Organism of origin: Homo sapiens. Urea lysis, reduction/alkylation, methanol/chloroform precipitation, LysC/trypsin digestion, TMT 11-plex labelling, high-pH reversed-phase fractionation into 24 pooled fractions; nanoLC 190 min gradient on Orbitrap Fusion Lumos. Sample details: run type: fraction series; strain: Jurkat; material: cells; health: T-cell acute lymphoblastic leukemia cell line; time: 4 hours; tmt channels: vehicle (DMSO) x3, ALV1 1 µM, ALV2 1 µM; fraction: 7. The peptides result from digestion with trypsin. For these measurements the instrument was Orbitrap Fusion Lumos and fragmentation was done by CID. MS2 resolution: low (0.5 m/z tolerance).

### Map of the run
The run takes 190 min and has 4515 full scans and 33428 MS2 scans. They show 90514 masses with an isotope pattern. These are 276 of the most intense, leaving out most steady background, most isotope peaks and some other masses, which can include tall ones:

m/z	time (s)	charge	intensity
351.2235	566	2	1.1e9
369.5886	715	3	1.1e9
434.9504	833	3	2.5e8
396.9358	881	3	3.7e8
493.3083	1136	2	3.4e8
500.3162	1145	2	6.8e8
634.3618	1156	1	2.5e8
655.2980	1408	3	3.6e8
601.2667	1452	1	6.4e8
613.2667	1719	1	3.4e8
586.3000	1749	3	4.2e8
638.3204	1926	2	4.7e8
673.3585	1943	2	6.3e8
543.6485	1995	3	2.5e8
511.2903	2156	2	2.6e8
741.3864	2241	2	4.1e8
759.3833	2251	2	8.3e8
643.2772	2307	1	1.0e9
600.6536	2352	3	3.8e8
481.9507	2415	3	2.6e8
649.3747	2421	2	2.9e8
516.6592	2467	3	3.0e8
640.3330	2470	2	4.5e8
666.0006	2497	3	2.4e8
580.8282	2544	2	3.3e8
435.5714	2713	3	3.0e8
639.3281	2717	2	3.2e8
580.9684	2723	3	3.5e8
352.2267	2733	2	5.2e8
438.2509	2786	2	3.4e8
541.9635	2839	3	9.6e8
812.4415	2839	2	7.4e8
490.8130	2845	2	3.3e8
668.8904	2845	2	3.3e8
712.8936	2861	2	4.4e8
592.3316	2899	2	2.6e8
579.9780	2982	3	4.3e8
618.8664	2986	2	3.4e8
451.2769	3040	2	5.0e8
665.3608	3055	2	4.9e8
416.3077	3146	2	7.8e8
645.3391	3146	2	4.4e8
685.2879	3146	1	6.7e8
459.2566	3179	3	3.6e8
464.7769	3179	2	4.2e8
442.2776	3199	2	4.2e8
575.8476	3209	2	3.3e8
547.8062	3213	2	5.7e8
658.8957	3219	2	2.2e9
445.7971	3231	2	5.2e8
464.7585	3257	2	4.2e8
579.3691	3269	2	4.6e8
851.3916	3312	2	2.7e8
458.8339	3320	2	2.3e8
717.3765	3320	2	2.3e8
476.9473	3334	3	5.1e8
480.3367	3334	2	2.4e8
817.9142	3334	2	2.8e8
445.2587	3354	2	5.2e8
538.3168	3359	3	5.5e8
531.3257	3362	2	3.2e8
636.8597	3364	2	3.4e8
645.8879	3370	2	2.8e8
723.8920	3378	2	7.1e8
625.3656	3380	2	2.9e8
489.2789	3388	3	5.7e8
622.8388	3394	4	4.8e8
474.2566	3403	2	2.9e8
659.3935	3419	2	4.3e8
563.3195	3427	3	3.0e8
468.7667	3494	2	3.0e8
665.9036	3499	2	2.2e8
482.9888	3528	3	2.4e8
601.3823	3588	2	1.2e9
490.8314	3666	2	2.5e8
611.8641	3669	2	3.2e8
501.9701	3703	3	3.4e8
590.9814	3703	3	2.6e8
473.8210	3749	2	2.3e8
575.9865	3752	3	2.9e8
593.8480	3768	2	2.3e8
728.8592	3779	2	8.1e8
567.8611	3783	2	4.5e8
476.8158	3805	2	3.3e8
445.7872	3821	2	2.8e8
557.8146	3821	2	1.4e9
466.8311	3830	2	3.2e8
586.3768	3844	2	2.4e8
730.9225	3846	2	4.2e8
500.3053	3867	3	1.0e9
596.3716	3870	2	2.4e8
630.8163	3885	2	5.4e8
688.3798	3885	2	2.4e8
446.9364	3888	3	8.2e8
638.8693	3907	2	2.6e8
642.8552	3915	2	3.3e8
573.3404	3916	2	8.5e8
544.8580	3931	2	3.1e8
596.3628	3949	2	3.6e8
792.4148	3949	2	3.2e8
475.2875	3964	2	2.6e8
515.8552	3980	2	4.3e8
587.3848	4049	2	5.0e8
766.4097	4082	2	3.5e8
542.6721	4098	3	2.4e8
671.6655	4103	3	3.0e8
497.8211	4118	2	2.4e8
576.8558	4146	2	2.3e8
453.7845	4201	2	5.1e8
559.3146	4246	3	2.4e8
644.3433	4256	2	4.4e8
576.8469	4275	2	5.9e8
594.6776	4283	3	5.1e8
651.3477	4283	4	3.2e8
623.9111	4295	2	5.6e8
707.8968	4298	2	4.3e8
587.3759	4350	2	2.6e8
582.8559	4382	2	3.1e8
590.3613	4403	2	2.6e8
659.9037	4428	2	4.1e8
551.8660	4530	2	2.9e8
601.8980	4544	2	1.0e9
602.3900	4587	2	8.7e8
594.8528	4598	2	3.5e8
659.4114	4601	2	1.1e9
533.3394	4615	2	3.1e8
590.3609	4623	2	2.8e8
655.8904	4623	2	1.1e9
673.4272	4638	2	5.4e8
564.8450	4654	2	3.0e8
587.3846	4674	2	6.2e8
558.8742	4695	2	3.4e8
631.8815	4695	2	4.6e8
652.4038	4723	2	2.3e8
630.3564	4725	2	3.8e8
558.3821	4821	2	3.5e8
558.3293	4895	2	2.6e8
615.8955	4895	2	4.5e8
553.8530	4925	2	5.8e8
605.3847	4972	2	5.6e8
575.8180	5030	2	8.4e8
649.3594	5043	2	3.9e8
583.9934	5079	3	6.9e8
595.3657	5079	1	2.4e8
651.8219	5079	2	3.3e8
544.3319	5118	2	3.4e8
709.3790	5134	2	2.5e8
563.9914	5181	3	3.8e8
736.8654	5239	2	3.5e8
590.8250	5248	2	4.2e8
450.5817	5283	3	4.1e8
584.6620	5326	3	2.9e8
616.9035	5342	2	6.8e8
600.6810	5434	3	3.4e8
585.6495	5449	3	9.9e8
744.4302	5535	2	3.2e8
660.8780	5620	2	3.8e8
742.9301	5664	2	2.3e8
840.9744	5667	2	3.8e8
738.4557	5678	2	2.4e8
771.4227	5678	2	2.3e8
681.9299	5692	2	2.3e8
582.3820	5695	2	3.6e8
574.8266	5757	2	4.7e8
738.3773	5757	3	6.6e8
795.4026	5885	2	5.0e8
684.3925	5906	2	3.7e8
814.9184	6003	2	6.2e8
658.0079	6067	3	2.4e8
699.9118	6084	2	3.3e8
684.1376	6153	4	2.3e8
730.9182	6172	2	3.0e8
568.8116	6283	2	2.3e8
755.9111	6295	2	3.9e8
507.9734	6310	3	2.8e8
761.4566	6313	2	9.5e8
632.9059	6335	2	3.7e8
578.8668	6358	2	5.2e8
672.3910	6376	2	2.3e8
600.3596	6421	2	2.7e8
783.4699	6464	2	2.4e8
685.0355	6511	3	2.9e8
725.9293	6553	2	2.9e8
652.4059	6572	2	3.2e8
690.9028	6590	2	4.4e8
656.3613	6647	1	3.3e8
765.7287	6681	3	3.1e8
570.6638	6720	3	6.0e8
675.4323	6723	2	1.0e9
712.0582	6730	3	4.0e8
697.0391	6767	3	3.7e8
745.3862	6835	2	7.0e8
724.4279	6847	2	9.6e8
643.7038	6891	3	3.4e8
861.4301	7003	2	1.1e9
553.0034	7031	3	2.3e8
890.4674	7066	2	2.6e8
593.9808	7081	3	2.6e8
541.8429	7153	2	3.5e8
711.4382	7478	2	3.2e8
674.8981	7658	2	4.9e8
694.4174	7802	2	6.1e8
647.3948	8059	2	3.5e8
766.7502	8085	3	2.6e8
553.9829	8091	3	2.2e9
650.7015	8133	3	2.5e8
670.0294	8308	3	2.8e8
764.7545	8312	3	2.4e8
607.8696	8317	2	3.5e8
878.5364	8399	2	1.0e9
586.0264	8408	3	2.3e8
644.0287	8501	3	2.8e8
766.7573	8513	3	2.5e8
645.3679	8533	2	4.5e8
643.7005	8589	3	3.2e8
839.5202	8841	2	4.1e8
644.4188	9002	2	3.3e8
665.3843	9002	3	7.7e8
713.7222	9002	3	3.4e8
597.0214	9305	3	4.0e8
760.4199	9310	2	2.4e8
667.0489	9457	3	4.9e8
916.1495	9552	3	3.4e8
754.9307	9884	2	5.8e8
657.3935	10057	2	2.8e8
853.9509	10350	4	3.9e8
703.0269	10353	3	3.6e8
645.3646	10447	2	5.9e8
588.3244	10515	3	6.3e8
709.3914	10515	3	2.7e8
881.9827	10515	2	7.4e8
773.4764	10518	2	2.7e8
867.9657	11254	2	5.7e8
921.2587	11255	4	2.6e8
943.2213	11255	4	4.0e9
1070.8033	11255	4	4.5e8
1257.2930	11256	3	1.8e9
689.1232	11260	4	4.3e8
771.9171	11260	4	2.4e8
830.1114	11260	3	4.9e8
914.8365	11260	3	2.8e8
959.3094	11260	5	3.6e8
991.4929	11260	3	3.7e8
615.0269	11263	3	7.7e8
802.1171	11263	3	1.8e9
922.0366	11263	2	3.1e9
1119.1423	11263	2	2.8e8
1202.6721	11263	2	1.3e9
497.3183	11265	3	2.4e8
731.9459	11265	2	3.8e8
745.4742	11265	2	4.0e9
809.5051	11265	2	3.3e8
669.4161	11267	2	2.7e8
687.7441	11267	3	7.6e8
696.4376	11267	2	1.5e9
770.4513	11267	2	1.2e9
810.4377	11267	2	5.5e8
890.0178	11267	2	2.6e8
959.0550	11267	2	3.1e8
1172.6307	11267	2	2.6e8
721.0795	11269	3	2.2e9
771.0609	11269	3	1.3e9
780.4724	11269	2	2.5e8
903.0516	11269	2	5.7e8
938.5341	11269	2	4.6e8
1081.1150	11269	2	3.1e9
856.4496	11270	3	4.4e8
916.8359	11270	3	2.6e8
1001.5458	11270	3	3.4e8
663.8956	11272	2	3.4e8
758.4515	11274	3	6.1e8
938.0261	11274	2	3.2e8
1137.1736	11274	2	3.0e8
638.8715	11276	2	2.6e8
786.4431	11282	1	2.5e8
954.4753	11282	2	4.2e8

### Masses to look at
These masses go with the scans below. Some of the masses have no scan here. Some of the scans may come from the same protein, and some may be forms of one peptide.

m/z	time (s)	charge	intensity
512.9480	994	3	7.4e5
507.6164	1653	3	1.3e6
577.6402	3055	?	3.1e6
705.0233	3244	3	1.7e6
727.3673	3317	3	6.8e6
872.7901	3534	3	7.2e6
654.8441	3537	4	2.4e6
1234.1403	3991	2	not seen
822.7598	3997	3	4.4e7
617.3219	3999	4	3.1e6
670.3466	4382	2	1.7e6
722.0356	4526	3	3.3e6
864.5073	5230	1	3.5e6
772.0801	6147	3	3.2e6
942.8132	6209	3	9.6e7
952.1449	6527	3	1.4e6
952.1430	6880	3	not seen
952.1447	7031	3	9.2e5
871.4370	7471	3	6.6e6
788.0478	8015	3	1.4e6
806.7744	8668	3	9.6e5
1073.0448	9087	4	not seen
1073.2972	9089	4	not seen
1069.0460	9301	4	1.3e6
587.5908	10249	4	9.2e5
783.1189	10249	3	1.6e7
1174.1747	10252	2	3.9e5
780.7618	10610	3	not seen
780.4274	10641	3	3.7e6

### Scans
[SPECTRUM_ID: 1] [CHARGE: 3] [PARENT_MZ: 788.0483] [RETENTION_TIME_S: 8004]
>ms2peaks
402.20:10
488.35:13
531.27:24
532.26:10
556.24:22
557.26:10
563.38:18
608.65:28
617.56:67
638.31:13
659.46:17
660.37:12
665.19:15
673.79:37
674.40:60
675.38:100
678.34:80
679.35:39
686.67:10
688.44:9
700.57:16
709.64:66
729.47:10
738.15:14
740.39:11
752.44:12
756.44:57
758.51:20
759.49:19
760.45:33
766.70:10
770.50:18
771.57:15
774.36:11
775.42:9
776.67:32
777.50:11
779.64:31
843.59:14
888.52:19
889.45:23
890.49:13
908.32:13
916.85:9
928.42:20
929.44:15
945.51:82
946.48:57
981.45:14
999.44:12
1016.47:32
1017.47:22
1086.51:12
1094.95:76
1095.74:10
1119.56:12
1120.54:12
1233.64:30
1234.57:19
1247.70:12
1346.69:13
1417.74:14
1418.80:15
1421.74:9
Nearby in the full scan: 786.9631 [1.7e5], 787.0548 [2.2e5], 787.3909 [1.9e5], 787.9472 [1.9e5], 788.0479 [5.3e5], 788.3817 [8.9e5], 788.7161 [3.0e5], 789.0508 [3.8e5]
Call: (tmt)-DWFPNTQDLAGNDQENIR [0.99]
Annotation: 402.20 [y(3)], 531.27 [y(4) or b(2)], 659.46 [y(5)], 673.79 [b(9)^2], 678.34 [b(3)], 679.35 [b(3) M+1], 700.57 [b(10)-H2O^2], 709.64 [b(10)^2], 738.15 [b(11)^2], 774.36 [y(6)], 888.52 [y(7)], 889.45 [b(5)], 890.49 [b(5) M+1], 916.85 [y(16)^2 or b(14)^2], 928.42 [y(8)-NH3], 929.44 [y(8)-NH3 M+1], 945.51 [y(8)], 946.48 [y(8) M+1], 981.45 [b(15)^2], 999.44 [y(9)-NH3], 1016.47 [y(9)], 1017.47 [y(9) M+1], 1094.95 [b(17)^2], 1233.64 [b(8)], 1234.57 [b(8) M+1], 1346.69 [b(9)], 1417.74 [b(10)], 1418.80 [b(10) M+1]

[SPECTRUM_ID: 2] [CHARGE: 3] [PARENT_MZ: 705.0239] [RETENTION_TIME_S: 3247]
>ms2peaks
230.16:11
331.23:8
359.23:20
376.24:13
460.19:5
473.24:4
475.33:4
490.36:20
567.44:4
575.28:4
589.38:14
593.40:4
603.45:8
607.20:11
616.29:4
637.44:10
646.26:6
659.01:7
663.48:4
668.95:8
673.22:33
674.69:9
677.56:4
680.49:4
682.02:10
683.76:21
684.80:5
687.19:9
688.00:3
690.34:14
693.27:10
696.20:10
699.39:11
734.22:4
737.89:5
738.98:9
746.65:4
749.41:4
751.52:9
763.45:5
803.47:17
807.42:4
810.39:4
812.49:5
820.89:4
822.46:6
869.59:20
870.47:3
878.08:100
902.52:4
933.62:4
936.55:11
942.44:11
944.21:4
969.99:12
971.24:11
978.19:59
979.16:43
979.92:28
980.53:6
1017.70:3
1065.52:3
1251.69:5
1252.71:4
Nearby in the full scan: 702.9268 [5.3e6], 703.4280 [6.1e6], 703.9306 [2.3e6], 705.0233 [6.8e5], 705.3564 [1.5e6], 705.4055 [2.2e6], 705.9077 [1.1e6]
Call: (tmt)-EPC(cam)FREENANFNK(tmt) [0.99]
Annotation: 331.23 [a(1)], 359.23 [b(1)], 376.24 [y(1)], 490.36 [y(2)], 589.38 [b(7)^2], 616.29 [b(3)], 637.44 [y(3)], 646.26 [b(8)^2], 673.22 [b(9)-H2O^2 or b(9)-NH3^2], 682.02 [b(9)^2], 699.39 [prec-H2O^3], 738.98 [b(10)^2], 749.41 [y(10)^2], 751.52 [y(4)], 763.45 [b(4)], 803.47 [b(11)-H2O^2], 812.49 [b(11)^2], 822.46 [y(5)], 869.59 [b(12)^2], 878.08 [y(12)^2], 902.52 [b(5)-NH3], 936.55 [y(6)], 1065.52 [y(7)]

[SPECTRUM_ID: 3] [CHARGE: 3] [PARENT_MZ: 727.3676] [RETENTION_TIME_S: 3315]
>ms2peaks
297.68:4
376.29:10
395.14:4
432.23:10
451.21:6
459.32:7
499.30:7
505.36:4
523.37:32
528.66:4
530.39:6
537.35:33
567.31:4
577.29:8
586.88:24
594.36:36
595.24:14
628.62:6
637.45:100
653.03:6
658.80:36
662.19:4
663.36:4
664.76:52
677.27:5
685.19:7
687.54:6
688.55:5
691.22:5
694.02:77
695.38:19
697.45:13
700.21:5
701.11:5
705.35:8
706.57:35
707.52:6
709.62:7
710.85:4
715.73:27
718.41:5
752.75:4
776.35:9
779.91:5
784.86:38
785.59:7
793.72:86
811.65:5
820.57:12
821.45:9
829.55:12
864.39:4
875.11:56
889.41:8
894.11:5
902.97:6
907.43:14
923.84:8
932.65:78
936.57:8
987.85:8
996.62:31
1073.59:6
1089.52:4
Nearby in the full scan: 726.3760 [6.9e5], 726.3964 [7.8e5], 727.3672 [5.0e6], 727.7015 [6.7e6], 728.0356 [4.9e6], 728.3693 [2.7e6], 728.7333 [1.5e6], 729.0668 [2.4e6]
Call: TSQDYQALTVHDNLAM(ox)K(tmt) [0.99]
Annotation: 297.68 [y(3)^2], 376.29 [y(1)], 432.23 [b(4)], 523.37 [y(2)], 537.35 [y(7)^2], 586.88 [y(8)^2], 594.36 [y(3)], 637.45 [y(9)^2], 664.76 [y(15)^3], 694.02 [y(10)^2], 695.38 [a(6)], 705.35 [b(6)-H2O], 776.35 [b(7)-H2O], 793.72 [y(12)^2 or b(14)^2], 820.57 [b(15)-H2O^2], 821.45 [y(5)], 829.55 [b(15)^2], 875.11 [y(13)^2], 889.41 [b(8)-H2O], 902.97 [b(16)^2], 907.43 [b(8)], 923.84 [y(14)-H2O^2 or y(14)-NH3^2], 932.65 [y(14)^2], 936.57 [y(6)], 996.62 [y(15)^2], 1073.59 [y(7)], 1089.52 [b(10)-H2O]

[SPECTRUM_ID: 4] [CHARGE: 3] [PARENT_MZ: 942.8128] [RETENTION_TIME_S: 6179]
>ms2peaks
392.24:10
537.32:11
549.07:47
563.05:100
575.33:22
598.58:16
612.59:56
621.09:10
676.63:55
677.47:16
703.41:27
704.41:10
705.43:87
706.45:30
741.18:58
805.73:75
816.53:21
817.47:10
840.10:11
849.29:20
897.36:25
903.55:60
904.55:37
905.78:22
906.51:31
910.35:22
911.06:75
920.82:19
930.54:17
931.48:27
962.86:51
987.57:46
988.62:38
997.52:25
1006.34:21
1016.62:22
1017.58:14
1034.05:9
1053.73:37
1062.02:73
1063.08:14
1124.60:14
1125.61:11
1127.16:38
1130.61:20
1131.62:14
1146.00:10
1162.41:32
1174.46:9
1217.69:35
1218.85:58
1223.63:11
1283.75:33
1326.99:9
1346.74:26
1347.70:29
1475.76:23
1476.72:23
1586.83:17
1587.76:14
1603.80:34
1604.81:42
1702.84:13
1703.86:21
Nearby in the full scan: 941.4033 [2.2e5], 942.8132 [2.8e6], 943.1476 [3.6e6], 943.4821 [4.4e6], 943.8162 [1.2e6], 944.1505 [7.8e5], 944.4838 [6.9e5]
Call: (tmt)-SYGPAPGAGHVQEESNLSLQALESR [0.99]
Annotation: 537.32 [b(3)], 563.05 [b(10)^2], 575.33 [y(5)], 612.59 [b(11)^2], 676.63 [b(12)^2], 703.41 [y(6)], 704.41 [y(6) M+1], 705.43 [b(5)], 706.45 [b(5) M+1], 741.18 [b(13)^2], 805.73 [b(14)^2], 816.53 [y(7)], 817.47 [y(7) M+1], 840.10 [b(15)-H2O^2], 849.29 [b(15)^2], 903.55 [y(8)], 904.55 [y(8) M+1], 920.82 [y(16)^2], 930.54 [b(8)], 962.86 [b(17)^2], 987.57 [b(9)], 1006.34 [b(18)^2], 1016.62 [y(9)], 1017.58 [y(9) M+1], 1053.73 [b(19)-H2O^2], 1062.02 [y(20)^2], 1124.60 [b(10)], 1125.61 [b(10) M+1], 1130.61 [y(10)], 1131.62 [y(10) M+1], 1146.00 [y(22)^2], 1162.41 [b(21)^2], 1174.46 [y(23)^2], 1217.69 [y(11)], 1218.85 [b(22)^2], 1223.63 [b(11)], 1326.99 [b(24)^2], 1346.74 [y(12)], 1475.76 [y(13)], 1476.72 [y(13) M+1], 1586.83 [y(14)-NH3], 1587.76 [y(14)-NH3 M+1], 1603.80 [y(14)], 1604.81 [y(14) M+1], 1702.84 [y(15)]

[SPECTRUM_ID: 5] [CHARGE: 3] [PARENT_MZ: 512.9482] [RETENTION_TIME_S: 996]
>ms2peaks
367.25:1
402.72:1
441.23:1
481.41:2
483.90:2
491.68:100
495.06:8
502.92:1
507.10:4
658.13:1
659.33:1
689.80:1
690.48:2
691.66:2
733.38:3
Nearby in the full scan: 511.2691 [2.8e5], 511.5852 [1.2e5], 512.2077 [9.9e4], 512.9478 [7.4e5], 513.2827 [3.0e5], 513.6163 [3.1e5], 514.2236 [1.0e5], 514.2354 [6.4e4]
Call: (tmt)-RPM(ox)SSPEMK(tmt) [0.90]
Annotation: 733.38 [y(4)]

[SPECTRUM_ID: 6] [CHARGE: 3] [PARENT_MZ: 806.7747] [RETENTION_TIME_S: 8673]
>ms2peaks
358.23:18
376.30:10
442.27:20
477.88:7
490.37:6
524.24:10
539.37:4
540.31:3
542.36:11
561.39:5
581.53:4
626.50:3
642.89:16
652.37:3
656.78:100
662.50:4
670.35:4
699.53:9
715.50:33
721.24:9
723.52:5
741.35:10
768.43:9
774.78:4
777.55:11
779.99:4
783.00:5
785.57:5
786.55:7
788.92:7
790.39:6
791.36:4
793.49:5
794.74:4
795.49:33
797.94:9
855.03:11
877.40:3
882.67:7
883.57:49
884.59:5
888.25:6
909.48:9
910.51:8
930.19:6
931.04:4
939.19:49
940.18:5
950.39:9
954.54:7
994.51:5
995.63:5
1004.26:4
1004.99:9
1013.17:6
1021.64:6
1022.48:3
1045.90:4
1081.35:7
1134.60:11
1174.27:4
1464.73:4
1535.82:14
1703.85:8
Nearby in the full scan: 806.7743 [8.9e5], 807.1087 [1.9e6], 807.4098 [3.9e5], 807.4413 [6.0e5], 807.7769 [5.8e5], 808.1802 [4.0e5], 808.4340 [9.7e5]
Call: LDVTLGPVPEIGGSEAPAPQNK(tmt) [0.99]
Annotation: 358.23 [y(4)^2 or y(1)-H2O], 376.30 [y(1)], 442.27 [y(6)^2], 477.88 [y(7)^2], 490.37 [y(2)], 524.24 [b(5)-H2O], 542.36 [b(5)], 642.89 [y(11)^2], 699.53 [y(12)^2], 715.50 [y(4)], 768.43 [b(16)^2 or y(5)-H2O], 777.55 [b(8)-H2O], 786.55 [y(5)], 795.49 [b(8)], 883.57 [y(6)], 884.59 [y(6) M+1], 930.19 [y(17)-H2O^2], 939.19 [y(17)^2], 954.54 [y(7)], 995.63 [y(18)^2], 1013.17 [b(21)-H2O^2], 1021.64 [b(10)], 1022.48 [b(10) M+1], 1134.60 [b(11)], 1464.73 [b(15)], 1535.82 [b(16)], 1703.85 [b(18)]

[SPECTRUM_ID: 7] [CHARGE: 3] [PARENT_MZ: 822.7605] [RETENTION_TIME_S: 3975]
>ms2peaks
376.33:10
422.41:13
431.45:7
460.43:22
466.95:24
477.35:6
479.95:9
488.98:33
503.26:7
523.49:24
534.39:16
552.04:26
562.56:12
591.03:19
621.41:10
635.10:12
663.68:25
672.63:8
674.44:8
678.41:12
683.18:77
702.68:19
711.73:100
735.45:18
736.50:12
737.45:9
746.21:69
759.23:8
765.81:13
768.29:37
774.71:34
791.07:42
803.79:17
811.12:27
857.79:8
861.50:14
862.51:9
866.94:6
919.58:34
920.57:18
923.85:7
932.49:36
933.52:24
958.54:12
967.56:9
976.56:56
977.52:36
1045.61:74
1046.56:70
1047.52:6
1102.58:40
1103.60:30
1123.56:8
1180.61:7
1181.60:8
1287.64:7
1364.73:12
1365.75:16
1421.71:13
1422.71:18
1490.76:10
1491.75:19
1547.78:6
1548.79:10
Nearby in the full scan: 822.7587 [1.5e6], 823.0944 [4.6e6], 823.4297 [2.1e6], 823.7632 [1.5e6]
Call: (tmt)-ASGSGGGSAALGPSGFGPSGGSGTK(tmt) [0.99]
Annotation: 376.33 [y(1)], 431.45 [b(9)^2], 460.43 [y(8)^2], 466.95 [b(10)^2], 477.35 [y(2)], 488.98 [y(9)^2], 523.49 [b(11)^2], 534.39 [y(3)], 552.04 [b(12)^2], 562.56 [y(10)^2], 591.03 [y(11)^2], 621.41 [y(4)], 672.63 [b(15)^2], 678.41 [y(5)], 683.18 [y(13)^2], 711.73 [y(14)^2], 735.45 [y(6)], 746.21 [b(16)^2], 768.29 [y(15)^2], 774.71 [b(17)^2], 803.79 [y(16)^2], 861.50 [b(9)], 862.51 [b(9) M+1], 919.58 [y(8)], 920.57 [y(8) M+1], 932.49 [b(10)], 933.52 [b(10) M+1], 976.56 [y(9)], 977.52 [y(9) M+1], 1045.61 [b(11)], 1102.58 [b(12)], 1103.60 [b(12) M+1], 1123.56 [y(10)], 1180.61 [y(11)], 1181.60 [b(13)-H2O], 1364.73 [y(13)], 1421.71 [y(14)], 1490.76 [b(16)], 1547.78 [b(17)]

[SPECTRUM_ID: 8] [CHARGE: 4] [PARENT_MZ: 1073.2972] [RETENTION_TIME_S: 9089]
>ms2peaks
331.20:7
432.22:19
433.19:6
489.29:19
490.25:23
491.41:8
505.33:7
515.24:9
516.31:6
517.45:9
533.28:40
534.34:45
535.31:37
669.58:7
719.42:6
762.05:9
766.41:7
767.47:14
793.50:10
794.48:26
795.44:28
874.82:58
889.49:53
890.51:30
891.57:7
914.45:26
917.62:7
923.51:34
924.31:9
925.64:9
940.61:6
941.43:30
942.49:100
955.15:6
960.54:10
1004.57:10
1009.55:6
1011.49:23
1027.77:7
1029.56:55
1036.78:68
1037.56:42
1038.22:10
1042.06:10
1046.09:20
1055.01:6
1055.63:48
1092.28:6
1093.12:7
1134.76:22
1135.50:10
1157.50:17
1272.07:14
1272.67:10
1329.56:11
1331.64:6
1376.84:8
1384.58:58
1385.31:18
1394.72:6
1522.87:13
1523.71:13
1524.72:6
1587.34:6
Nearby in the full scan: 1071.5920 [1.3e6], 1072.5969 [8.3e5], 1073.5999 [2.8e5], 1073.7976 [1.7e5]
Call: (tmt)-AYAALGLPYMNQPQTQLQPQVPGQQPAQPQTHQQM(ox)R via the M+1 peak [0.40]; alternatively (tmt)-AYAALGLPYMNQPQTQLQPQVPGQQPAQPQTHQ(deam)QM(ox)R [0.10]; alternatively (tmt)-AYAALGLPYMNQPQTQLQPQVPGQQPAQPQ(deam)THQQM(ox)R [0.10]; alternatively (tmt)-AYAALGLPYMNQPQTQLQPQVPGQQPAQPQTHQQ(deam)M(ox)R [0.05]
Annotation, taking the likeliest candidate: 432.22 [y(3)-H2O], 669.58 [y(11)^2], 719.42 [b(5)], 762.05 [b(12)^2], 874.82 [y(15)^2 or b(14)^2], 889.49 [b(7)], 890.51 [b(7) M+1], 923.51 [y(24)^3], 1036.78 [y(18)^2], 1157.50 [y(20)^2], 1272.07 [y(22)^2 or b(21)^2], 1376.84 [b(11)-H2O], 1384.58 [y(24)^2], 1394.72 [b(11)], 1522.87 [b(12)], 1523.71 [b(12) M+1]

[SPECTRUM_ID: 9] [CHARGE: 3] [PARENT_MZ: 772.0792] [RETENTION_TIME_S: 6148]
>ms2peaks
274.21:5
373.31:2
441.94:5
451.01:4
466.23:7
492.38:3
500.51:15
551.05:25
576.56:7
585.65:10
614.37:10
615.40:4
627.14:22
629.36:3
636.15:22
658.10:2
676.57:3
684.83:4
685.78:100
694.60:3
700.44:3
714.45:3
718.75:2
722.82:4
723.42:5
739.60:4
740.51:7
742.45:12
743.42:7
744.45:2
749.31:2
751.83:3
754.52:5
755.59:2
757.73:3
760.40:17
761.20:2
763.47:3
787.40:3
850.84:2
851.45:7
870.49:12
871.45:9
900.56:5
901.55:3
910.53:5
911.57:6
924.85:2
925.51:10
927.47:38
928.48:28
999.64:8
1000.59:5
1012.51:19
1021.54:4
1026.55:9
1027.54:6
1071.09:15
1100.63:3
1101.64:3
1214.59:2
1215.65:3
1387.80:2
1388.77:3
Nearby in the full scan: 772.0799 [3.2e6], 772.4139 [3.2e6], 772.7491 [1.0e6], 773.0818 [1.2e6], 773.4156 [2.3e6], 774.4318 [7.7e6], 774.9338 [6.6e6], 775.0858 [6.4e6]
Call: (tmt)-QEAAASLVTSTVGQQN(-nh3)GSVVR [0.70]
Annotation: 274.21 [y(2)], 373.31 [y(3)], 500.51 [b(8)^2], 551.05 [b(9)^2], 585.65 [b(10)-H2O^2], 614.37 [y(6)], 615.40 [y(6) M+1], 629.36 [b(4)], 636.15 [b(11)-H2O^2], 685.78 [b(12)-H2O^2], 694.60 [b(12)^2], 700.44 [b(5)], 742.45 [y(7)], 743.42 [y(7) M+1], 787.40 [b(6)], 870.49 [y(8)], 871.45 [y(8) M+1], 900.56 [b(7)], 901.55 [b(7) M+1], 910.53 [y(9)-NH3], 927.47 [y(9)], 928.48 [y(9) M+1], 999.64 [b(8)], 1000.59 [b(8) M+1], 1012.51 [b(19)-H2O^2 or b(19)-NH3^2], 1026.55 [y(10)], 1027.54 [y(10) M+1], 1100.63 [b(9)], 1214.59 [y(12)], 1387.80 [b(12)]

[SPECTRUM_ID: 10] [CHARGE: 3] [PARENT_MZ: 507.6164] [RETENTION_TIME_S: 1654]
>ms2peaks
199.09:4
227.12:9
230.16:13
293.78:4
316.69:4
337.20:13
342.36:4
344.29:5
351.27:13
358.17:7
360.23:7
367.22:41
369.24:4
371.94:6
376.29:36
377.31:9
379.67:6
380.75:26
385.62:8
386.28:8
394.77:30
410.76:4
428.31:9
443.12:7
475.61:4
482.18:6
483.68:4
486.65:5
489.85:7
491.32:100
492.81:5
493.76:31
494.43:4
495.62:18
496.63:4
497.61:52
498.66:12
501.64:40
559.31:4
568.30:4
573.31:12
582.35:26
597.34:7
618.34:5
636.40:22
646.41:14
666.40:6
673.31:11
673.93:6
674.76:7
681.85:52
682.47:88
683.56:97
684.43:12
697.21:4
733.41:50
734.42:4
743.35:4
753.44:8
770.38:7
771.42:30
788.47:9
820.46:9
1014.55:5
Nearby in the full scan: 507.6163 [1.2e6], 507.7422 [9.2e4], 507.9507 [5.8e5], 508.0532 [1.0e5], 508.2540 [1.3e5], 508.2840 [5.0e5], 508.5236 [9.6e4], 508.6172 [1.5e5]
Call: (tmt)-RPMSSPEMK(tmt) [0.99]
Annotation: 351.27 [b(4)^2], 367.22 [y(4)^2], 376.29 [y(1)], 377.31 [y(1) M+1], 386.28 [b(1)], 394.77 [b(5)^2], 410.76 [y(5)^2], 501.64 [prec-H2O^3], 568.30 [y(8)^2], 573.31 [b(8)^2], 597.34 [b(3)-NH3], 618.34 [y(3)-H2O], 636.40 [y(3)], 733.41 [y(4)], 734.42 [y(4) M+1], 770.38 [b(5)-H2O], 771.42 [b(5)-NH3], 788.47 [b(5)], 820.46 [y(5)], 1014.55 [b(7)]

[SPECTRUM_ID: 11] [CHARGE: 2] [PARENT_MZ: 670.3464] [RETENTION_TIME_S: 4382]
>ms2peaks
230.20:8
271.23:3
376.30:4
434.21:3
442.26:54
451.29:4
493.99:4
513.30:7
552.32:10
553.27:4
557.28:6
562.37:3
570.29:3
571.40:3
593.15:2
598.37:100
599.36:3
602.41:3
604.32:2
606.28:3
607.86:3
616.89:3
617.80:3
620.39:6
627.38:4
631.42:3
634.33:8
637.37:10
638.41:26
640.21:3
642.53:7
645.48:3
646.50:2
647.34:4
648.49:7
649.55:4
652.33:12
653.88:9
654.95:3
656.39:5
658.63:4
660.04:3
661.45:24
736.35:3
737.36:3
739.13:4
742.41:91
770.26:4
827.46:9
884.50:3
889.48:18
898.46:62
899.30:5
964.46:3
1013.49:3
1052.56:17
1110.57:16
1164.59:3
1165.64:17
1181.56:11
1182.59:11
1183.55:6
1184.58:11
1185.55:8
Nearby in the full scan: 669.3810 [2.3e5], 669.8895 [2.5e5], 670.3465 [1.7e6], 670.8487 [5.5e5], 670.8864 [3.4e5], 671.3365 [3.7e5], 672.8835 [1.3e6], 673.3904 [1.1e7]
Call: (tmt)-PDAGGDFYLR [0.99]
Annotation: 271.23 [y(2)-NH3], 434.21 [y(3)-NH3], 442.26 [b(2)], 451.29 [y(3)], 513.30 [b(3)], 552.32 [b(4)-H2O], 553.27 [b(4)-H2O M+1], 570.29 [b(4)], 598.37 [y(4)], 627.38 [b(5)], 661.45 [prec-H2O^2], 742.41 [b(6)], 827.46 [y(7)], 889.48 [b(7)], 898.46 [y(8)], 899.30 [y(8) M+1], 1013.49 [y(9)], 1052.56 [b(8)], 1165.64 [b(9)]

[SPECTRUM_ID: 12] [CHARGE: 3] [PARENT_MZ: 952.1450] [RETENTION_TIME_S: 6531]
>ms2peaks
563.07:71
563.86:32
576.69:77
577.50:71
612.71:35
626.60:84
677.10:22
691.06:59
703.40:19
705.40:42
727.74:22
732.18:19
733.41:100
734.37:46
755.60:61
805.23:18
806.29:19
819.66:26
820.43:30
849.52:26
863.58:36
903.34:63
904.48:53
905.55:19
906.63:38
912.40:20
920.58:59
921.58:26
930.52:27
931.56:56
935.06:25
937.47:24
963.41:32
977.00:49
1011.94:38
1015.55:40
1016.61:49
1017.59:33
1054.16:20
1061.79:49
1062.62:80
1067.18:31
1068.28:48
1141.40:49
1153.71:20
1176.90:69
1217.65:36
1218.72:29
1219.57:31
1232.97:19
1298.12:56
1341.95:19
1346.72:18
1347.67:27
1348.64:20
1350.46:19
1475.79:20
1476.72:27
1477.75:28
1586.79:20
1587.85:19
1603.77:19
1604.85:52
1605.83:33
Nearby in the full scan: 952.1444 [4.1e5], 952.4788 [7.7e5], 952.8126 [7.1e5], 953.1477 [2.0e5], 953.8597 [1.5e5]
Call: (tmt)-S(fo)YGPAPGAGHVQEESNLSLQALESR [0.35]
Annotation: 626.60 [b(11)^2], 703.40 [y(6)], 733.41 [b(5)], 734.37 [b(5) M+1], 819.66 [b(14)^2], 903.34 [y(8)], 930.52 [a(8)], 1015.55 [b(9)], 1016.61 [y(9)], 1017.59 [y(9) M+1], 1061.79 [y(20)^2], 1217.65 [y(11)], 1218.72 [y(11) M+1], 1232.97 [b(22)^2], 1346.72 [y(12)], 1475.79 [y(13)], 1586.79 [y(14)-NH3], 1587.85 [y(14)-NH3 M+1], 1603.77 [y(14)]

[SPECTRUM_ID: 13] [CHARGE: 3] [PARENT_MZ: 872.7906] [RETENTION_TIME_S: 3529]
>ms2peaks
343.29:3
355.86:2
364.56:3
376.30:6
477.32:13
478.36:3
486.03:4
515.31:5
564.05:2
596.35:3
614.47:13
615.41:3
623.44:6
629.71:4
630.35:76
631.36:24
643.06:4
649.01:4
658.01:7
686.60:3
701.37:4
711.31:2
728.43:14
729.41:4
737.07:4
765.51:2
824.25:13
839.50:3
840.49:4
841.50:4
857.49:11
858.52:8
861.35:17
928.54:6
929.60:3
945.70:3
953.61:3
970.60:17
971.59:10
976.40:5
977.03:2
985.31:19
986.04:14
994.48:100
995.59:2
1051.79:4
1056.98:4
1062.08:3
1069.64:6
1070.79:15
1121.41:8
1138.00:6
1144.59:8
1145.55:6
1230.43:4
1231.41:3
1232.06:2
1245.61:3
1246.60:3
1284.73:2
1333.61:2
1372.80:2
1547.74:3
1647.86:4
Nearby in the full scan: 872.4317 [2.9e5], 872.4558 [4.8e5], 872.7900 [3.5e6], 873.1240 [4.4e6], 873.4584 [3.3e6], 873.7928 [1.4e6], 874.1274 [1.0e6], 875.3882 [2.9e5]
Call: (tmt)-LTADPGGSSETSSQVLENHTK(tmt) [0.99]
Annotation: 343.29 [b(1)], 376.30 [y(1)], 477.32 [y(2)], 478.36 [y(2) M+1], 515.31 [b(3)], 596.35 [y(3)-H2O], 614.47 [y(3)], 615.41 [y(3) M+1], 623.44 [b(11)^2], 630.35 [b(4)], 631.36 [b(4) M+1], 643.06 [y(9)^2], 686.60 [y(10)^2], 728.43 [y(4)], 729.41 [y(4) M+1], 737.07 [y(11)^2], 765.51 [b(14)-H2O^2], 824.25 [b(15)^2], 839.50 [y(5)-H2O], 840.49 [y(5)-NH3], 857.49 [y(5)], 928.54 [b(8)], 929.60 [b(8) M+1], 945.70 [y(16)^2], 953.61 [y(6)-NH3], 970.60 [y(6)], 971.59 [y(6) M+1], 985.31 [y(17)-H2O^2 or y(17)-NH3^2], 994.48 [y(17)^2], 1069.64 [y(7)], 1070.79 [b(19)^2], 1121.41 [b(20)^2], 1144.59 [b(10)], 1145.55 [b(10) M+1], 1245.61 [b(11)], 1246.60 [b(11) M+1], 1284.73 [y(9)], 1547.74 [b(14)]

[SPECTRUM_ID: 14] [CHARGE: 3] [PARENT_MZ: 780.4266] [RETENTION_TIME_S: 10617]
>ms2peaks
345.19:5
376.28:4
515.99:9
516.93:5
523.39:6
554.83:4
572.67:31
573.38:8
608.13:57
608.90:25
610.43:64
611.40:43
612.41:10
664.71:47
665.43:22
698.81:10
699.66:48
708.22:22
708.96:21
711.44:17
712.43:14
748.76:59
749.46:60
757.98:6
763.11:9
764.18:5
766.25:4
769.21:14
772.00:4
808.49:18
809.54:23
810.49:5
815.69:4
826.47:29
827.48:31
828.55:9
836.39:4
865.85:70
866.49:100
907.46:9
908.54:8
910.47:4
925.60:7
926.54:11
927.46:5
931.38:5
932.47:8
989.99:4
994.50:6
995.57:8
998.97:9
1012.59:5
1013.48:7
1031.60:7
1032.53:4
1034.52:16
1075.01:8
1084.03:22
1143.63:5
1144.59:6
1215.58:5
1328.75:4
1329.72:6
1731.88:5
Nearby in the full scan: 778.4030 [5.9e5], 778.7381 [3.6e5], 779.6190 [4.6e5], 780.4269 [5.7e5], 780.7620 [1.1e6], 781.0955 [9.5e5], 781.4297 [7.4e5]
Call: (tmt)-TEDGEGIVIALSVDTPPAAVR [0.90]
Annotation: 345.19 [y(3)], 515.99 [b(8)^2], 572.67 [b(9)^2], 608.13 [b(10)^2], 610.43 [y(6)], 664.71 [b(11)^2], 698.81 [b(12)-H2O^2], 708.22 [b(12)^2], 711.44 [y(7)], 748.76 [b(13)-H2O^2], 808.49 [y(8)-H2O], 809.54 [y(8)-NH3], 810.49 [y(8)-NH3 M+1], 826.47 [y(8)], 865.85 [b(15)^2], 907.46 [y(9)-H2O], 925.60 [y(9)], 931.38 [b(7)], 994.50 [y(10)-H2O], 995.57 [y(10)-NH3], 1143.63 [b(9)]

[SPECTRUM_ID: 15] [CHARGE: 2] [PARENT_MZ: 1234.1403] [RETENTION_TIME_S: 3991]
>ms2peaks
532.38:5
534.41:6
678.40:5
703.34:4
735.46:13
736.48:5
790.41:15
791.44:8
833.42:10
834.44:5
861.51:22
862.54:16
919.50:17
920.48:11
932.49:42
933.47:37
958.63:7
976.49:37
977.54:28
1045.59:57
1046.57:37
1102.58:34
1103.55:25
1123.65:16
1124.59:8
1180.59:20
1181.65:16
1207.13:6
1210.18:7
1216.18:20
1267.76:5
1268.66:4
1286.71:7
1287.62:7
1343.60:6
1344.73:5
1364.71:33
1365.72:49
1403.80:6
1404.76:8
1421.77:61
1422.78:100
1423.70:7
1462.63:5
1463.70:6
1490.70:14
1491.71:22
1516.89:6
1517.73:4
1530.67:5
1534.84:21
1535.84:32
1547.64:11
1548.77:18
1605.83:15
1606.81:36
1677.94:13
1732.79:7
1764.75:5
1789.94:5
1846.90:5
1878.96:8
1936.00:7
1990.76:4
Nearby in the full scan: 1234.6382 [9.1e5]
Call: (tmt)-ASGSGGGSAALGPSGFGPSGGSGTK(tmt) via the M+1 peak [0.99]
Annotation: 532.38 [b(4)], 534.41 [y(3)], 678.40 [y(5)], 703.34 [b(7)], 735.46 [y(6)], 736.48 [y(6) M+1], 790.41 [b(8)], 791.44 [b(8) M+1], 833.42 [a(9)], 861.51 [b(9)], 862.54 [b(9) M+1], 919.50 [y(8)], 920.48 [y(8) M+1], 932.49 [b(10)], 958.63 [y(9)-H2O], 976.49 [y(9)], 977.54 [y(9) M+1], 1045.59 [b(11)], 1046.57 [b(11) M+1], 1102.58 [b(12)], 1103.55 [b(12) M+1], 1123.65 [y(10)], 1124.59 [y(10) M+1], 1180.59 [y(11)], 1267.76 [y(12)], 1286.71 [b(14)], 1343.60 [b(15)], 1344.73 [b(15) M+1], 1364.71 [y(13)], 1403.80 [y(14)-H2O], 1404.76 [y(14)-NH3], 1421.77 [y(14)], 1490.70 [b(16)], 1516.89 [y(15)-H2O], 1534.84 [y(15)], 1547.64 [b(17)], 1605.83 [y(16)]

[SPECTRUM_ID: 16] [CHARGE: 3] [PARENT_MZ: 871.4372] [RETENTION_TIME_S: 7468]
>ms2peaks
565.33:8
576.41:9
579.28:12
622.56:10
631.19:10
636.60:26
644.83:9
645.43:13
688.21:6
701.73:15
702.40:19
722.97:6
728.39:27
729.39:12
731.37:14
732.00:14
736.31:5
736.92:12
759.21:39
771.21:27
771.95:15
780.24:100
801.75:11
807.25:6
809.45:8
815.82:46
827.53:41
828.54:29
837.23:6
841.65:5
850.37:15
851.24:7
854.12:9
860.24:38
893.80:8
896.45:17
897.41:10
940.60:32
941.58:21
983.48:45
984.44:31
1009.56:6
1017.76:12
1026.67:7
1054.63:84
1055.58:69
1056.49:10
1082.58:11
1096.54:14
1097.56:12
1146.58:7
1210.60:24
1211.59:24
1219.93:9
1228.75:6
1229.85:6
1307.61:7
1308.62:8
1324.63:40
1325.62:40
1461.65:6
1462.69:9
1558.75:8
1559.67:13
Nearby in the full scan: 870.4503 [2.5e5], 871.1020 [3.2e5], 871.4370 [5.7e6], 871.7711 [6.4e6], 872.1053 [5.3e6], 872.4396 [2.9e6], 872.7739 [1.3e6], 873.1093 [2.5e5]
Call: (tmt)-STFYVLNPHNNLSSTEEQFR [0.99]
Annotation: 565.33 [b(3)], 576.41 [b(8)^2], 579.28 [y(4)], 644.83 [b(9)^2], 728.39 [b(4)], 729.39 [b(4) M+1], 731.37 [y(12)^2], 759.21 [b(11)^2], 780.24 [y(13)^2], 815.82 [b(12)^2], 827.53 [b(5)], 837.23 [y(14)^2], 896.45 [y(7)], 897.41 [y(7) M+1], 940.60 [b(6)], 941.58 [b(6) M+1], 983.48 [y(8)], 984.44 [y(8) M+1], 1017.76 [b(16)^2], 1026.67 [a(7)], 1054.63 [b(7)], 1055.58 [b(7) M+1], 1096.54 [y(9)], 1210.60 [y(10)], 1219.93 [b(19)^2], 1307.61 [y(11)-NH3], 1308.62 [y(11)-NH3 M+1], 1324.63 [y(11)], 1325.62 [y(11) M+1], 1461.65 [y(12)], 1558.75 [y(13)]

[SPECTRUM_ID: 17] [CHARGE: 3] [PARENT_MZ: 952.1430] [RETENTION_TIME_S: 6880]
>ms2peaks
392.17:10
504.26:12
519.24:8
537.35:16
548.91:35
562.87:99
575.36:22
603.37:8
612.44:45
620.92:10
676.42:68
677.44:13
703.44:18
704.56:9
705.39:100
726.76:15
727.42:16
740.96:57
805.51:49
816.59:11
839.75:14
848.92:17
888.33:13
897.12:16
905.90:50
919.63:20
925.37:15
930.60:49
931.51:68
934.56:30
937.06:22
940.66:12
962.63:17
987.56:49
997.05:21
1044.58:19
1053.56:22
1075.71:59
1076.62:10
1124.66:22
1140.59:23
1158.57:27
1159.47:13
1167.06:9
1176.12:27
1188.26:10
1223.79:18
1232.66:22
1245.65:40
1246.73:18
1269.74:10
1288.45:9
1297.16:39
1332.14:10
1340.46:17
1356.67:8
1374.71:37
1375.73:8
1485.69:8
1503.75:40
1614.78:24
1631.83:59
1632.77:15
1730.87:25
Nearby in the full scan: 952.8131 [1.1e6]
Relative to scan 4, the neutral mass is about 27.99 Da heavier. Shared peaks include scan 4's b(11)^2, b(12)^2, b(13)^2, b(14)^2, b(15)^2, b(17)^2, y(5) and y(6). Shifted by that mass, divided by the ion's charge: that scan's b(21)^2 to 1176.12, b(22)^2 to 1232.66, y(8) to 931.51, y(9) to 1044.58, y(10) to 1158.57.
Call: (tmt)-SYGPAPGAGHVQEESNLS(fo)LQALESR [0.90]
Annotation: 504.26 [y(4)], 519.24 [b(3)-H2O], 537.35 [b(3)], 562.87 [b(10)^2], 575.36 [y(5)], 612.44 [b(11)^2], 676.42 [b(12)^2], 703.44 [y(6)], 704.56 [y(6) M+1], 705.39 [b(5)], 740.96 [b(13)^2], 805.51 [b(14)^2], 816.59 [y(14)^2 or y(7)], 848.92 [b(15)^2], 897.12 [b(16)-H2O^2], 905.90 [b(16)^2], 930.60 [b(8)], 931.51 [y(8)], 934.56 [y(16)^2], 962.63 [b(17)^2], 987.56 [b(9)], 1044.58 [y(9)], 1075.71 [y(20)^2], 1124.66 [b(10)], 1140.59 [b(20)^2 or y(10)-H2O], 1158.57 [y(10)], 1159.47 [y(10) M+1], 1167.06 [b(21)-H2O^2], 1176.12 [b(21)^2], 1188.26 [y(23)^2], 1223.79 [b(22)-H2O^2 or b(11)], 1232.66 [b(22)^2], 1245.65 [y(11)], 1246.73 [y(11) M+1], 1269.74 [y(24)^2], 1297.16 [b(23)^2], 1332.14 [b(24)-NH3^2 or b(24)-H2O^2], 1356.67 [y(12)-H2O], 1374.71 [y(12)], 1375.73 [y(12) M+1], 1485.69 [y(13)-H2O], 1503.75 [y(13)], 1614.78 [y(14)-NH3], 1631.83 [y(14)], 1632.77 [y(14) M+1], 1730.87 [y(15)]

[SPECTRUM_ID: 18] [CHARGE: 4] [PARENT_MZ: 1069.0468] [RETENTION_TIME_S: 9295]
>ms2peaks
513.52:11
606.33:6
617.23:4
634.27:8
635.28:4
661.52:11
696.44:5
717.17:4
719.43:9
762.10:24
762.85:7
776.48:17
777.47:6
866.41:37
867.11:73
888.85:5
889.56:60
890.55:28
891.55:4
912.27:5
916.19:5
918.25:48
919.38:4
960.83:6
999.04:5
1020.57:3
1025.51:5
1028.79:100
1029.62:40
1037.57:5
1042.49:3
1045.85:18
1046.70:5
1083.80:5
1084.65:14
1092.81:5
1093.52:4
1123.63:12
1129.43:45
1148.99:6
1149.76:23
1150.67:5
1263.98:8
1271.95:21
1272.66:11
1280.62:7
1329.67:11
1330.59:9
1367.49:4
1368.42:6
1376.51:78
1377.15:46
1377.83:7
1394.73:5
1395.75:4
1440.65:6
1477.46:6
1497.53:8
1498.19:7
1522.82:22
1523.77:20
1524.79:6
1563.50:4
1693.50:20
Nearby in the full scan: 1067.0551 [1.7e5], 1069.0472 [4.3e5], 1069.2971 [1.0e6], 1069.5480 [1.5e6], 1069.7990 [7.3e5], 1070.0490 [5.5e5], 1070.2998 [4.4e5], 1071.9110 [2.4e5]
Call: (tmt)-AYAALGLPYMNQPQTQLQPQVPGQQPAQPQTHQQMR [0.90]
Annotation: 513.52 [y(8)^2], 606.33 [b(4)], 661.52 [y(11)^2], 719.43 [b(5)], 762.10 [b(12)^2], 776.48 [b(6)], 777.47 [b(6) M+1], 866.41 [y(15)^2], 889.56 [b(7)], 890.55 [b(7) M+1], 918.25 [y(24)^3], 1025.51 [y(8)], 1028.79 [y(18)^2], 1045.85 [b(17)^2], 1092.81 [y(19)^2], 1149.76 [b(9)], 1150.67 [b(9) M+1], 1263.98 [y(22)^2], 1271.95 [b(21)^2], 1280.62 [b(10)], 1376.51 [y(24)^2], 1377.83 [b(11)-NH3], 1394.73 [b(11)], 1395.75 [b(11) M+1], 1497.53 [y(26)^2], 1522.82 [b(12)], 1523.77 [b(12) M+1]

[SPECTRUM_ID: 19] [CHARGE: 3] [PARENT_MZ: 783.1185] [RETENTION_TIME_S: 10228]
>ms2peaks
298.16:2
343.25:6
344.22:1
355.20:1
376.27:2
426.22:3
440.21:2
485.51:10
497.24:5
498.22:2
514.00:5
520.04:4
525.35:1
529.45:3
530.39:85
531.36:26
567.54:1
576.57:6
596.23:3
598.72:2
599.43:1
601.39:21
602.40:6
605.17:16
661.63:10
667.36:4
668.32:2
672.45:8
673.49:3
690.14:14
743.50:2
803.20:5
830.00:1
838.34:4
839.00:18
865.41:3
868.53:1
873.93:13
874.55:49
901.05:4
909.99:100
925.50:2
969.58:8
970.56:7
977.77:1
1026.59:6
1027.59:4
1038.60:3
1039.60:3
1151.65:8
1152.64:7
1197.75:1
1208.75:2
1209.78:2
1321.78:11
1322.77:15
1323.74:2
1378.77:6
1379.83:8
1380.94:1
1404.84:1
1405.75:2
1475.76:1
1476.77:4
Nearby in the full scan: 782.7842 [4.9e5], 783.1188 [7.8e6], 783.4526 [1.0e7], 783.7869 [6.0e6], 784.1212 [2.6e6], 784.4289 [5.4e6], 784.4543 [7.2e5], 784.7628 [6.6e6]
Call: (tmt)-LPGEGNAGLLGLGPEAAAPGK(tmt) [0.99]
Annotation: 343.25 [b(1)], 376.27 [y(1)], 485.51 [y(8)^2], 497.24 [b(3)], 498.22 [b(3) M+1], 514.00 [y(9)^2], 530.39 [y(3)], 531.36 [y(3) M+1], 576.57 [b(10)^2], 601.39 [y(4)], 602.40 [y(4) M+1], 605.17 [b(11)^2], 661.63 [b(12)^2], 672.45 [y(5)], 673.49 [y(5) M+1], 690.14 [b(13)^2], 743.50 [y(6)], 803.20 [b(15)^2], 873.93 [b(17)^2], 909.99 [b(18)^2], 925.50 [b(8)], 969.58 [y(8)], 1026.59 [y(9)], 1027.59 [y(9) M+1], 1038.60 [b(9)], 1151.65 [b(10)], 1208.75 [b(11)], 1321.78 [b(12)], 1378.77 [b(13)]

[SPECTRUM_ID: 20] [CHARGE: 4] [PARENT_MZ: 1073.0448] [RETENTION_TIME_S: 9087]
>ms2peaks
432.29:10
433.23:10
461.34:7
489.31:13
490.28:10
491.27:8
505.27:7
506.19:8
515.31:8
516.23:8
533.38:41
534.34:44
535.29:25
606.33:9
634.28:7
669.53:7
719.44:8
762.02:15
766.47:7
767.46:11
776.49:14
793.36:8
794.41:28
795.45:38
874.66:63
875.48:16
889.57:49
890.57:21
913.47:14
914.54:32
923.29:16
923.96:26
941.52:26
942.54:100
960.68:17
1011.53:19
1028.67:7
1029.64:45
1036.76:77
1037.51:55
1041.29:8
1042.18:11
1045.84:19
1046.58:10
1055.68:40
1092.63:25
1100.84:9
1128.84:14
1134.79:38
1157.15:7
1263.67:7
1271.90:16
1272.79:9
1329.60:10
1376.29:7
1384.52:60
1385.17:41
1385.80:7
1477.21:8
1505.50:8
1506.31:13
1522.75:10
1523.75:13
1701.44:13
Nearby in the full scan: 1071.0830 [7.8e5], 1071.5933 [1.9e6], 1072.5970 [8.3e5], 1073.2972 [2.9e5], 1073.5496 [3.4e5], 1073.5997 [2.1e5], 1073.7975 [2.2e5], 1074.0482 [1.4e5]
Against scan 18, this peptide measures about 15.99 Da heavier. Recurring here: scan 18's b(4), b(5), b(6), b(7), b(12), b(12)^2 and b(17)^2. Moved by the same mass, divided by the ion's charge: that scan's y(8) to 1041.29, y(11)^2 to 669.53, y(18)^2 to 1036.76, y(24)^2 to 1384.52, y(24)^3 to 923.29.
Call: (tmt)-AYAALGLPYMNQPQTQLQPQVPGQQPAQPQTHQQM(ox)R [0.90]
Annotation: 432.29 [y(3)-H2O], 433.23 [y(3)-NH3], 606.33 [b(4)], 669.53 [y(11)^2], 719.44 [b(5)], 762.02 [b(12)^2], 776.49 [b(6)], 874.66 [y(15)^2 or b(14)^2], 889.57 [b(7)], 890.57 [b(7) M+1], 923.29 [y(24)^3], 923.96 [y(16)^2], 1036.76 [y(18)^2], 1041.29 [y(8)], 1045.84 [b(17)^2], 1100.84 [y(19)^2 or b(18)-H2O^2], 1157.15 [y(20)^2], 1271.90 [b(21)^2 or y(22)^2], 1384.52 [y(24)^2], 1477.21 [b(25)^2], 1505.50 [y(26)^2], 1522.75 [b(12)]

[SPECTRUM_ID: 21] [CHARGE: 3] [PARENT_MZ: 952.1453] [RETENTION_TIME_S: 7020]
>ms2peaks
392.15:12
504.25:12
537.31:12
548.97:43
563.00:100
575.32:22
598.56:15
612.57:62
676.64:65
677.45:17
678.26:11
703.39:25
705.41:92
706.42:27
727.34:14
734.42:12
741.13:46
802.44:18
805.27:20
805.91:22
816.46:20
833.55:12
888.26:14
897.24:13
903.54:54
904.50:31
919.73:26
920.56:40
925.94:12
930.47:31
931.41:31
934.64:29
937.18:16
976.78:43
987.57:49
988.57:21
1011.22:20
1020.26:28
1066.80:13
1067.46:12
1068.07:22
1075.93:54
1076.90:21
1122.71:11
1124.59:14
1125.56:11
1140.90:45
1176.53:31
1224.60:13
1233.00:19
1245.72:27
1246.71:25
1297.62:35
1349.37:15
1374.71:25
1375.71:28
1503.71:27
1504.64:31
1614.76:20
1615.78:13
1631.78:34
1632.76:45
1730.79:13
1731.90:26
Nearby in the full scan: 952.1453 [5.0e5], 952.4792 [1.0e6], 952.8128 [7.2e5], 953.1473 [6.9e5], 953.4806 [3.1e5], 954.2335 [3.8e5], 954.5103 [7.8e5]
Same precursor as scan 17, but 2 min later. A modification may sit on another residue here, which would move the fragments between the two sites. Shared peaks include that scan's y(6), y(11), y(12), y(13), y(14), y(15), y(16)^2 and y(20)^2.
Call: (tmt)-SYGPAPGAGHVQEES(fo)NLSLQALESR [0.85]
Annotation: 504.25 [y(4)], 537.31 [b(3)], 563.00 [b(10)^2], 575.32 [y(5)], 612.57 [b(11)^2], 676.64 [b(12)^2], 703.39 [y(6)], 705.41 [b(5)], 706.42 [b(5) M+1], 741.13 [b(13)^2], 802.44 [b(6)], 805.27 [b(14)^2], 816.46 [y(7)], 903.54 [y(8)], 904.50 [y(8) M+1], 930.47 [b(8)], 934.64 [y(16)^2], 976.78 [b(17)^2], 987.57 [b(9)], 988.57 [b(9) M+1], 1011.22 [b(18)-H2O^2], 1020.26 [b(18)^2], 1075.93 [y(20)^2], 1124.59 [b(10)], 1125.56 [b(10) M+1], 1140.90 [b(20)^2], 1176.53 [b(21)^2], 1233.00 [b(22)^2], 1245.72 [y(11)], 1246.71 [y(11) M+1], 1297.62 [b(23)^2], 1374.71 [y(12)], 1503.71 [y(13)], 1504.64 [y(13) M+1], 1614.76 [y(14)-NH3], 1615.78 [y(14)-NH3 M+1], 1631.78 [y(14)], 1730.79 [y(15)]

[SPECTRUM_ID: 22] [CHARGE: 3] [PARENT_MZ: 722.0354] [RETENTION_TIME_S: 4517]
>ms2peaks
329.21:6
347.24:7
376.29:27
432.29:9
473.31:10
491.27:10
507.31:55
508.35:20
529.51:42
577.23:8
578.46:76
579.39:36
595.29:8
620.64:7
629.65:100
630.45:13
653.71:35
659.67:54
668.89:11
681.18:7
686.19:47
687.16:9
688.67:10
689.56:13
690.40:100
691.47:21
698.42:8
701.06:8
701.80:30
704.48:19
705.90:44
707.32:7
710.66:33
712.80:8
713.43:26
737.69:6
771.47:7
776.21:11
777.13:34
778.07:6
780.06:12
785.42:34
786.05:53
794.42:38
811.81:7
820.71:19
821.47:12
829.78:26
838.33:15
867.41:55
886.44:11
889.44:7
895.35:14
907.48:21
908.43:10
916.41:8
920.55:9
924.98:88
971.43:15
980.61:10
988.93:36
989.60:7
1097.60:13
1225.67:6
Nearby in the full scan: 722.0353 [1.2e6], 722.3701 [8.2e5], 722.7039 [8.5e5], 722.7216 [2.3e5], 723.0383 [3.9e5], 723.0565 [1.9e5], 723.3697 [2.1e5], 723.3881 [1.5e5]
Against scan 3, this peptide measures about 16.00 Da lighter. Shared peaks include that scan's b(4), b(8), b(15)^2 and y(1). Shifted by that mass, divided by the ion's charge: that scan's b(16)^2 to 895.35, y(2) to 507.31, y(3) to 578.46, y(6) to 920.55, y(7)^2 to 529.51.
Call: TSQDYQALTVHDNLAMK(tmt) [0.99]
Annotation: 376.29 [y(1)], 432.29 [b(4)], 507.31 [y(2)], 508.35 [y(2) M+1], 529.51 [y(7)^2], 577.23 [b(5)-H2O], 578.46 [y(3)], 579.39 [y(3) M+1], 595.29 [b(5)], 629.65 [y(9)^2], 659.67 [y(15)^3], 686.19 [y(10)^2], 688.67 [y(16)^3], 691.47 [y(4)], 737.69 [b(13)^2], 785.42 [y(12)^2], 794.42 [b(7)], 829.78 [b(15)^2], 867.41 [y(13)^2], 889.44 [b(8)-H2O], 895.35 [b(16)^2], 907.48 [b(8)], 908.43 [b(8) M+1], 920.55 [y(6)], 924.98 [y(14)^2], 988.93 [y(15)^2]

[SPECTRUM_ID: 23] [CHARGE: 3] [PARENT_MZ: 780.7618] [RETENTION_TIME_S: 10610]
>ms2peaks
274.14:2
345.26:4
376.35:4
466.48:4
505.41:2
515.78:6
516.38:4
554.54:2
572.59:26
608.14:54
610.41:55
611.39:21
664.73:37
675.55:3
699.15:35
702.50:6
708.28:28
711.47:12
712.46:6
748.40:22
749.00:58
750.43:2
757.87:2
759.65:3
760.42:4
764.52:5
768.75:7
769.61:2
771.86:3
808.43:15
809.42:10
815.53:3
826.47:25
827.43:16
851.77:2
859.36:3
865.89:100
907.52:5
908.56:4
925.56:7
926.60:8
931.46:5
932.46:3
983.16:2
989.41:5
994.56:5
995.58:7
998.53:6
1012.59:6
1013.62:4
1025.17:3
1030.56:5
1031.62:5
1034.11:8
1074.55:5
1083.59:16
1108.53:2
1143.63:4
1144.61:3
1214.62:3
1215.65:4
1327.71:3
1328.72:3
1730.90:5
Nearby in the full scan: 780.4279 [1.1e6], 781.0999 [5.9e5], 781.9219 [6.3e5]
Call: (tmt)-TEDGEGIVIALSVDTPPAAVR via the M+1 peak [0.99]
Annotation: 274.14 [y(2)], 345.26 [y(3)], 572.59 [b(9)^2], 608.14 [b(10)^2], 610.41 [y(6)], 611.39 [y(6) M+1], 664.73 [b(11)^2], 699.15 [b(12)-H2O^2], 708.28 [b(12)^2], 711.47 [y(7)], 712.46 [y(7) M+1], 748.40 [b(13)-H2O^2], 808.43 [y(8)-H2O], 826.47 [y(8)], 827.43 [y(8) M+1], 865.89 [b(15)^2], 907.52 [y(9)-H2O], 925.56 [y(9)], 931.46 [b(7)], 932.46 [b(7) M+1], 994.56 [y(10)-H2O], 995.58 [y(10)-NH3], 1030.56 [b(8)], 1143.63 [b(9)], 1144.61 [b(9) M+1], 1214.62 [b(10)], 1327.71 [b(11)]

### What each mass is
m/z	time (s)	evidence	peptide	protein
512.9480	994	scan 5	(tmt)-RPM(ox)SSPEMK(tmt)	HCFC1
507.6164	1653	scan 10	(tmt)-RPMSSPEMK(tmt)	HCFC1
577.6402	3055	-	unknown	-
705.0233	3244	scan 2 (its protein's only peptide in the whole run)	(tmt)-EPC(cam)FREENANFNK(tmt)	CXCR4 (rests on one peptide)
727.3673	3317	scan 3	TSQDYQALTVHDNLAM(ox)K(tmt)	NCAPG
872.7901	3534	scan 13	(tmt)-LTADPGGSSETSSQVLENHTK(tmt)	XPC
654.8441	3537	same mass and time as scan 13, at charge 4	(tmt)-LTADPGGSSETSSQVLENHTK(tmt)	XPC
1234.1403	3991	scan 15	(tmt)-ASGSGGGSAALGPSGFGPSGGSGTK(tmt) via the M+1 peak	BRD2
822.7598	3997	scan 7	(tmt)-ASGSGGGSAALGPSGFGPSGGSGTK(tmt)	BRD2
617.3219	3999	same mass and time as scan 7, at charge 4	(tmt)-ASGSGGGSAALGPSGFGPSGGSGTK(tmt)	BRD2
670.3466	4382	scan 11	(tmt)-PDAGGDFYLR	FOXK2
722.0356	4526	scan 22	TSQDYQALTVHDNLAMK(tmt)	NCAPG
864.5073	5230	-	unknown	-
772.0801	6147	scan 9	(tmt)-QEAAASLVTSTVGQQN(-nh3)GSVVR (uncertain)	HCFC1, if the peptide is right
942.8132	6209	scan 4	(tmt)-SYGPAPGAGHVQEESNLSLQALESR	AIMP2
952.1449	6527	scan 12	(tmt)-S(fo)YGPAPGAGHVQEESNLSLQALESR (only a guess)	AIMP2, if the peptide is right
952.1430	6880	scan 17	(tmt)-SYGPAPGAGHVQEESNLS(fo)LQALESR	AIMP2
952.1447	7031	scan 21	(tmt)-SYGPAPGAGHVQEES(fo)NLSLQALESR	AIMP2
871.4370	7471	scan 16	(tmt)-STFYVLNPHNNLSSTEEQFR	ESPL1
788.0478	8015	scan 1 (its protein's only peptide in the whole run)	(tmt)-DWFPNTQDLAGNDQENIR	CEP295 (rests on one peptide)
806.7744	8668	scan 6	LDVTLGPVPEIGGSEAPAPQNK(tmt)	EBNA1BP2
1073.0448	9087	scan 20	(tmt)-AYAALGLPYMNQPQTQLQPQVPGQQPAQPQTHQQM(ox)R	CREBBP
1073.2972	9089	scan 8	(tmt)-AYAALGLPYMNQPQTQLQPQVPGQQPAQPQTHQQM(ox)R via the M+1 peak (only a guess)	CREBBP, if the peptide is right
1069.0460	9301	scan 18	(tmt)-AYAALGLPYMNQPQTQLQPQVPGQQPAQPQTHQQMR	CREBBP
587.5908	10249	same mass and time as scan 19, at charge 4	(tmt)-LPGEGNAGLLGLGPEAAAPGK(tmt)	BRD2
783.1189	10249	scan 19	(tmt)-LPGEGNAGLLGLGPEAAAPGK(tmt)	BRD2
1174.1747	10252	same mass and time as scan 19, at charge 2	(tmt)-LPGEGNAGLLGLGPEAAAPGK(tmt)	BRD2
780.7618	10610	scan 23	(tmt)-TEDGEGIVIALSVDTPPAAVR via the M+1 peak	FOXK2
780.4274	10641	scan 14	(tmt)-TEDGEGIVIALSVDTPPAAVR	FOXK2

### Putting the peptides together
- Scans 7, 15 and 19: 2 peptides of Bromodomain-containing protein 2 (BRD2, P25440). These scans cover residues 11-31 and 590-614 of its 801 residues.
- Scans 11, 14 and 23: 2 peptides of Forkhead box protein K2 (FOXK2, Q01167). These scans cover residues 105-114 and 634-654 of its 660 residues.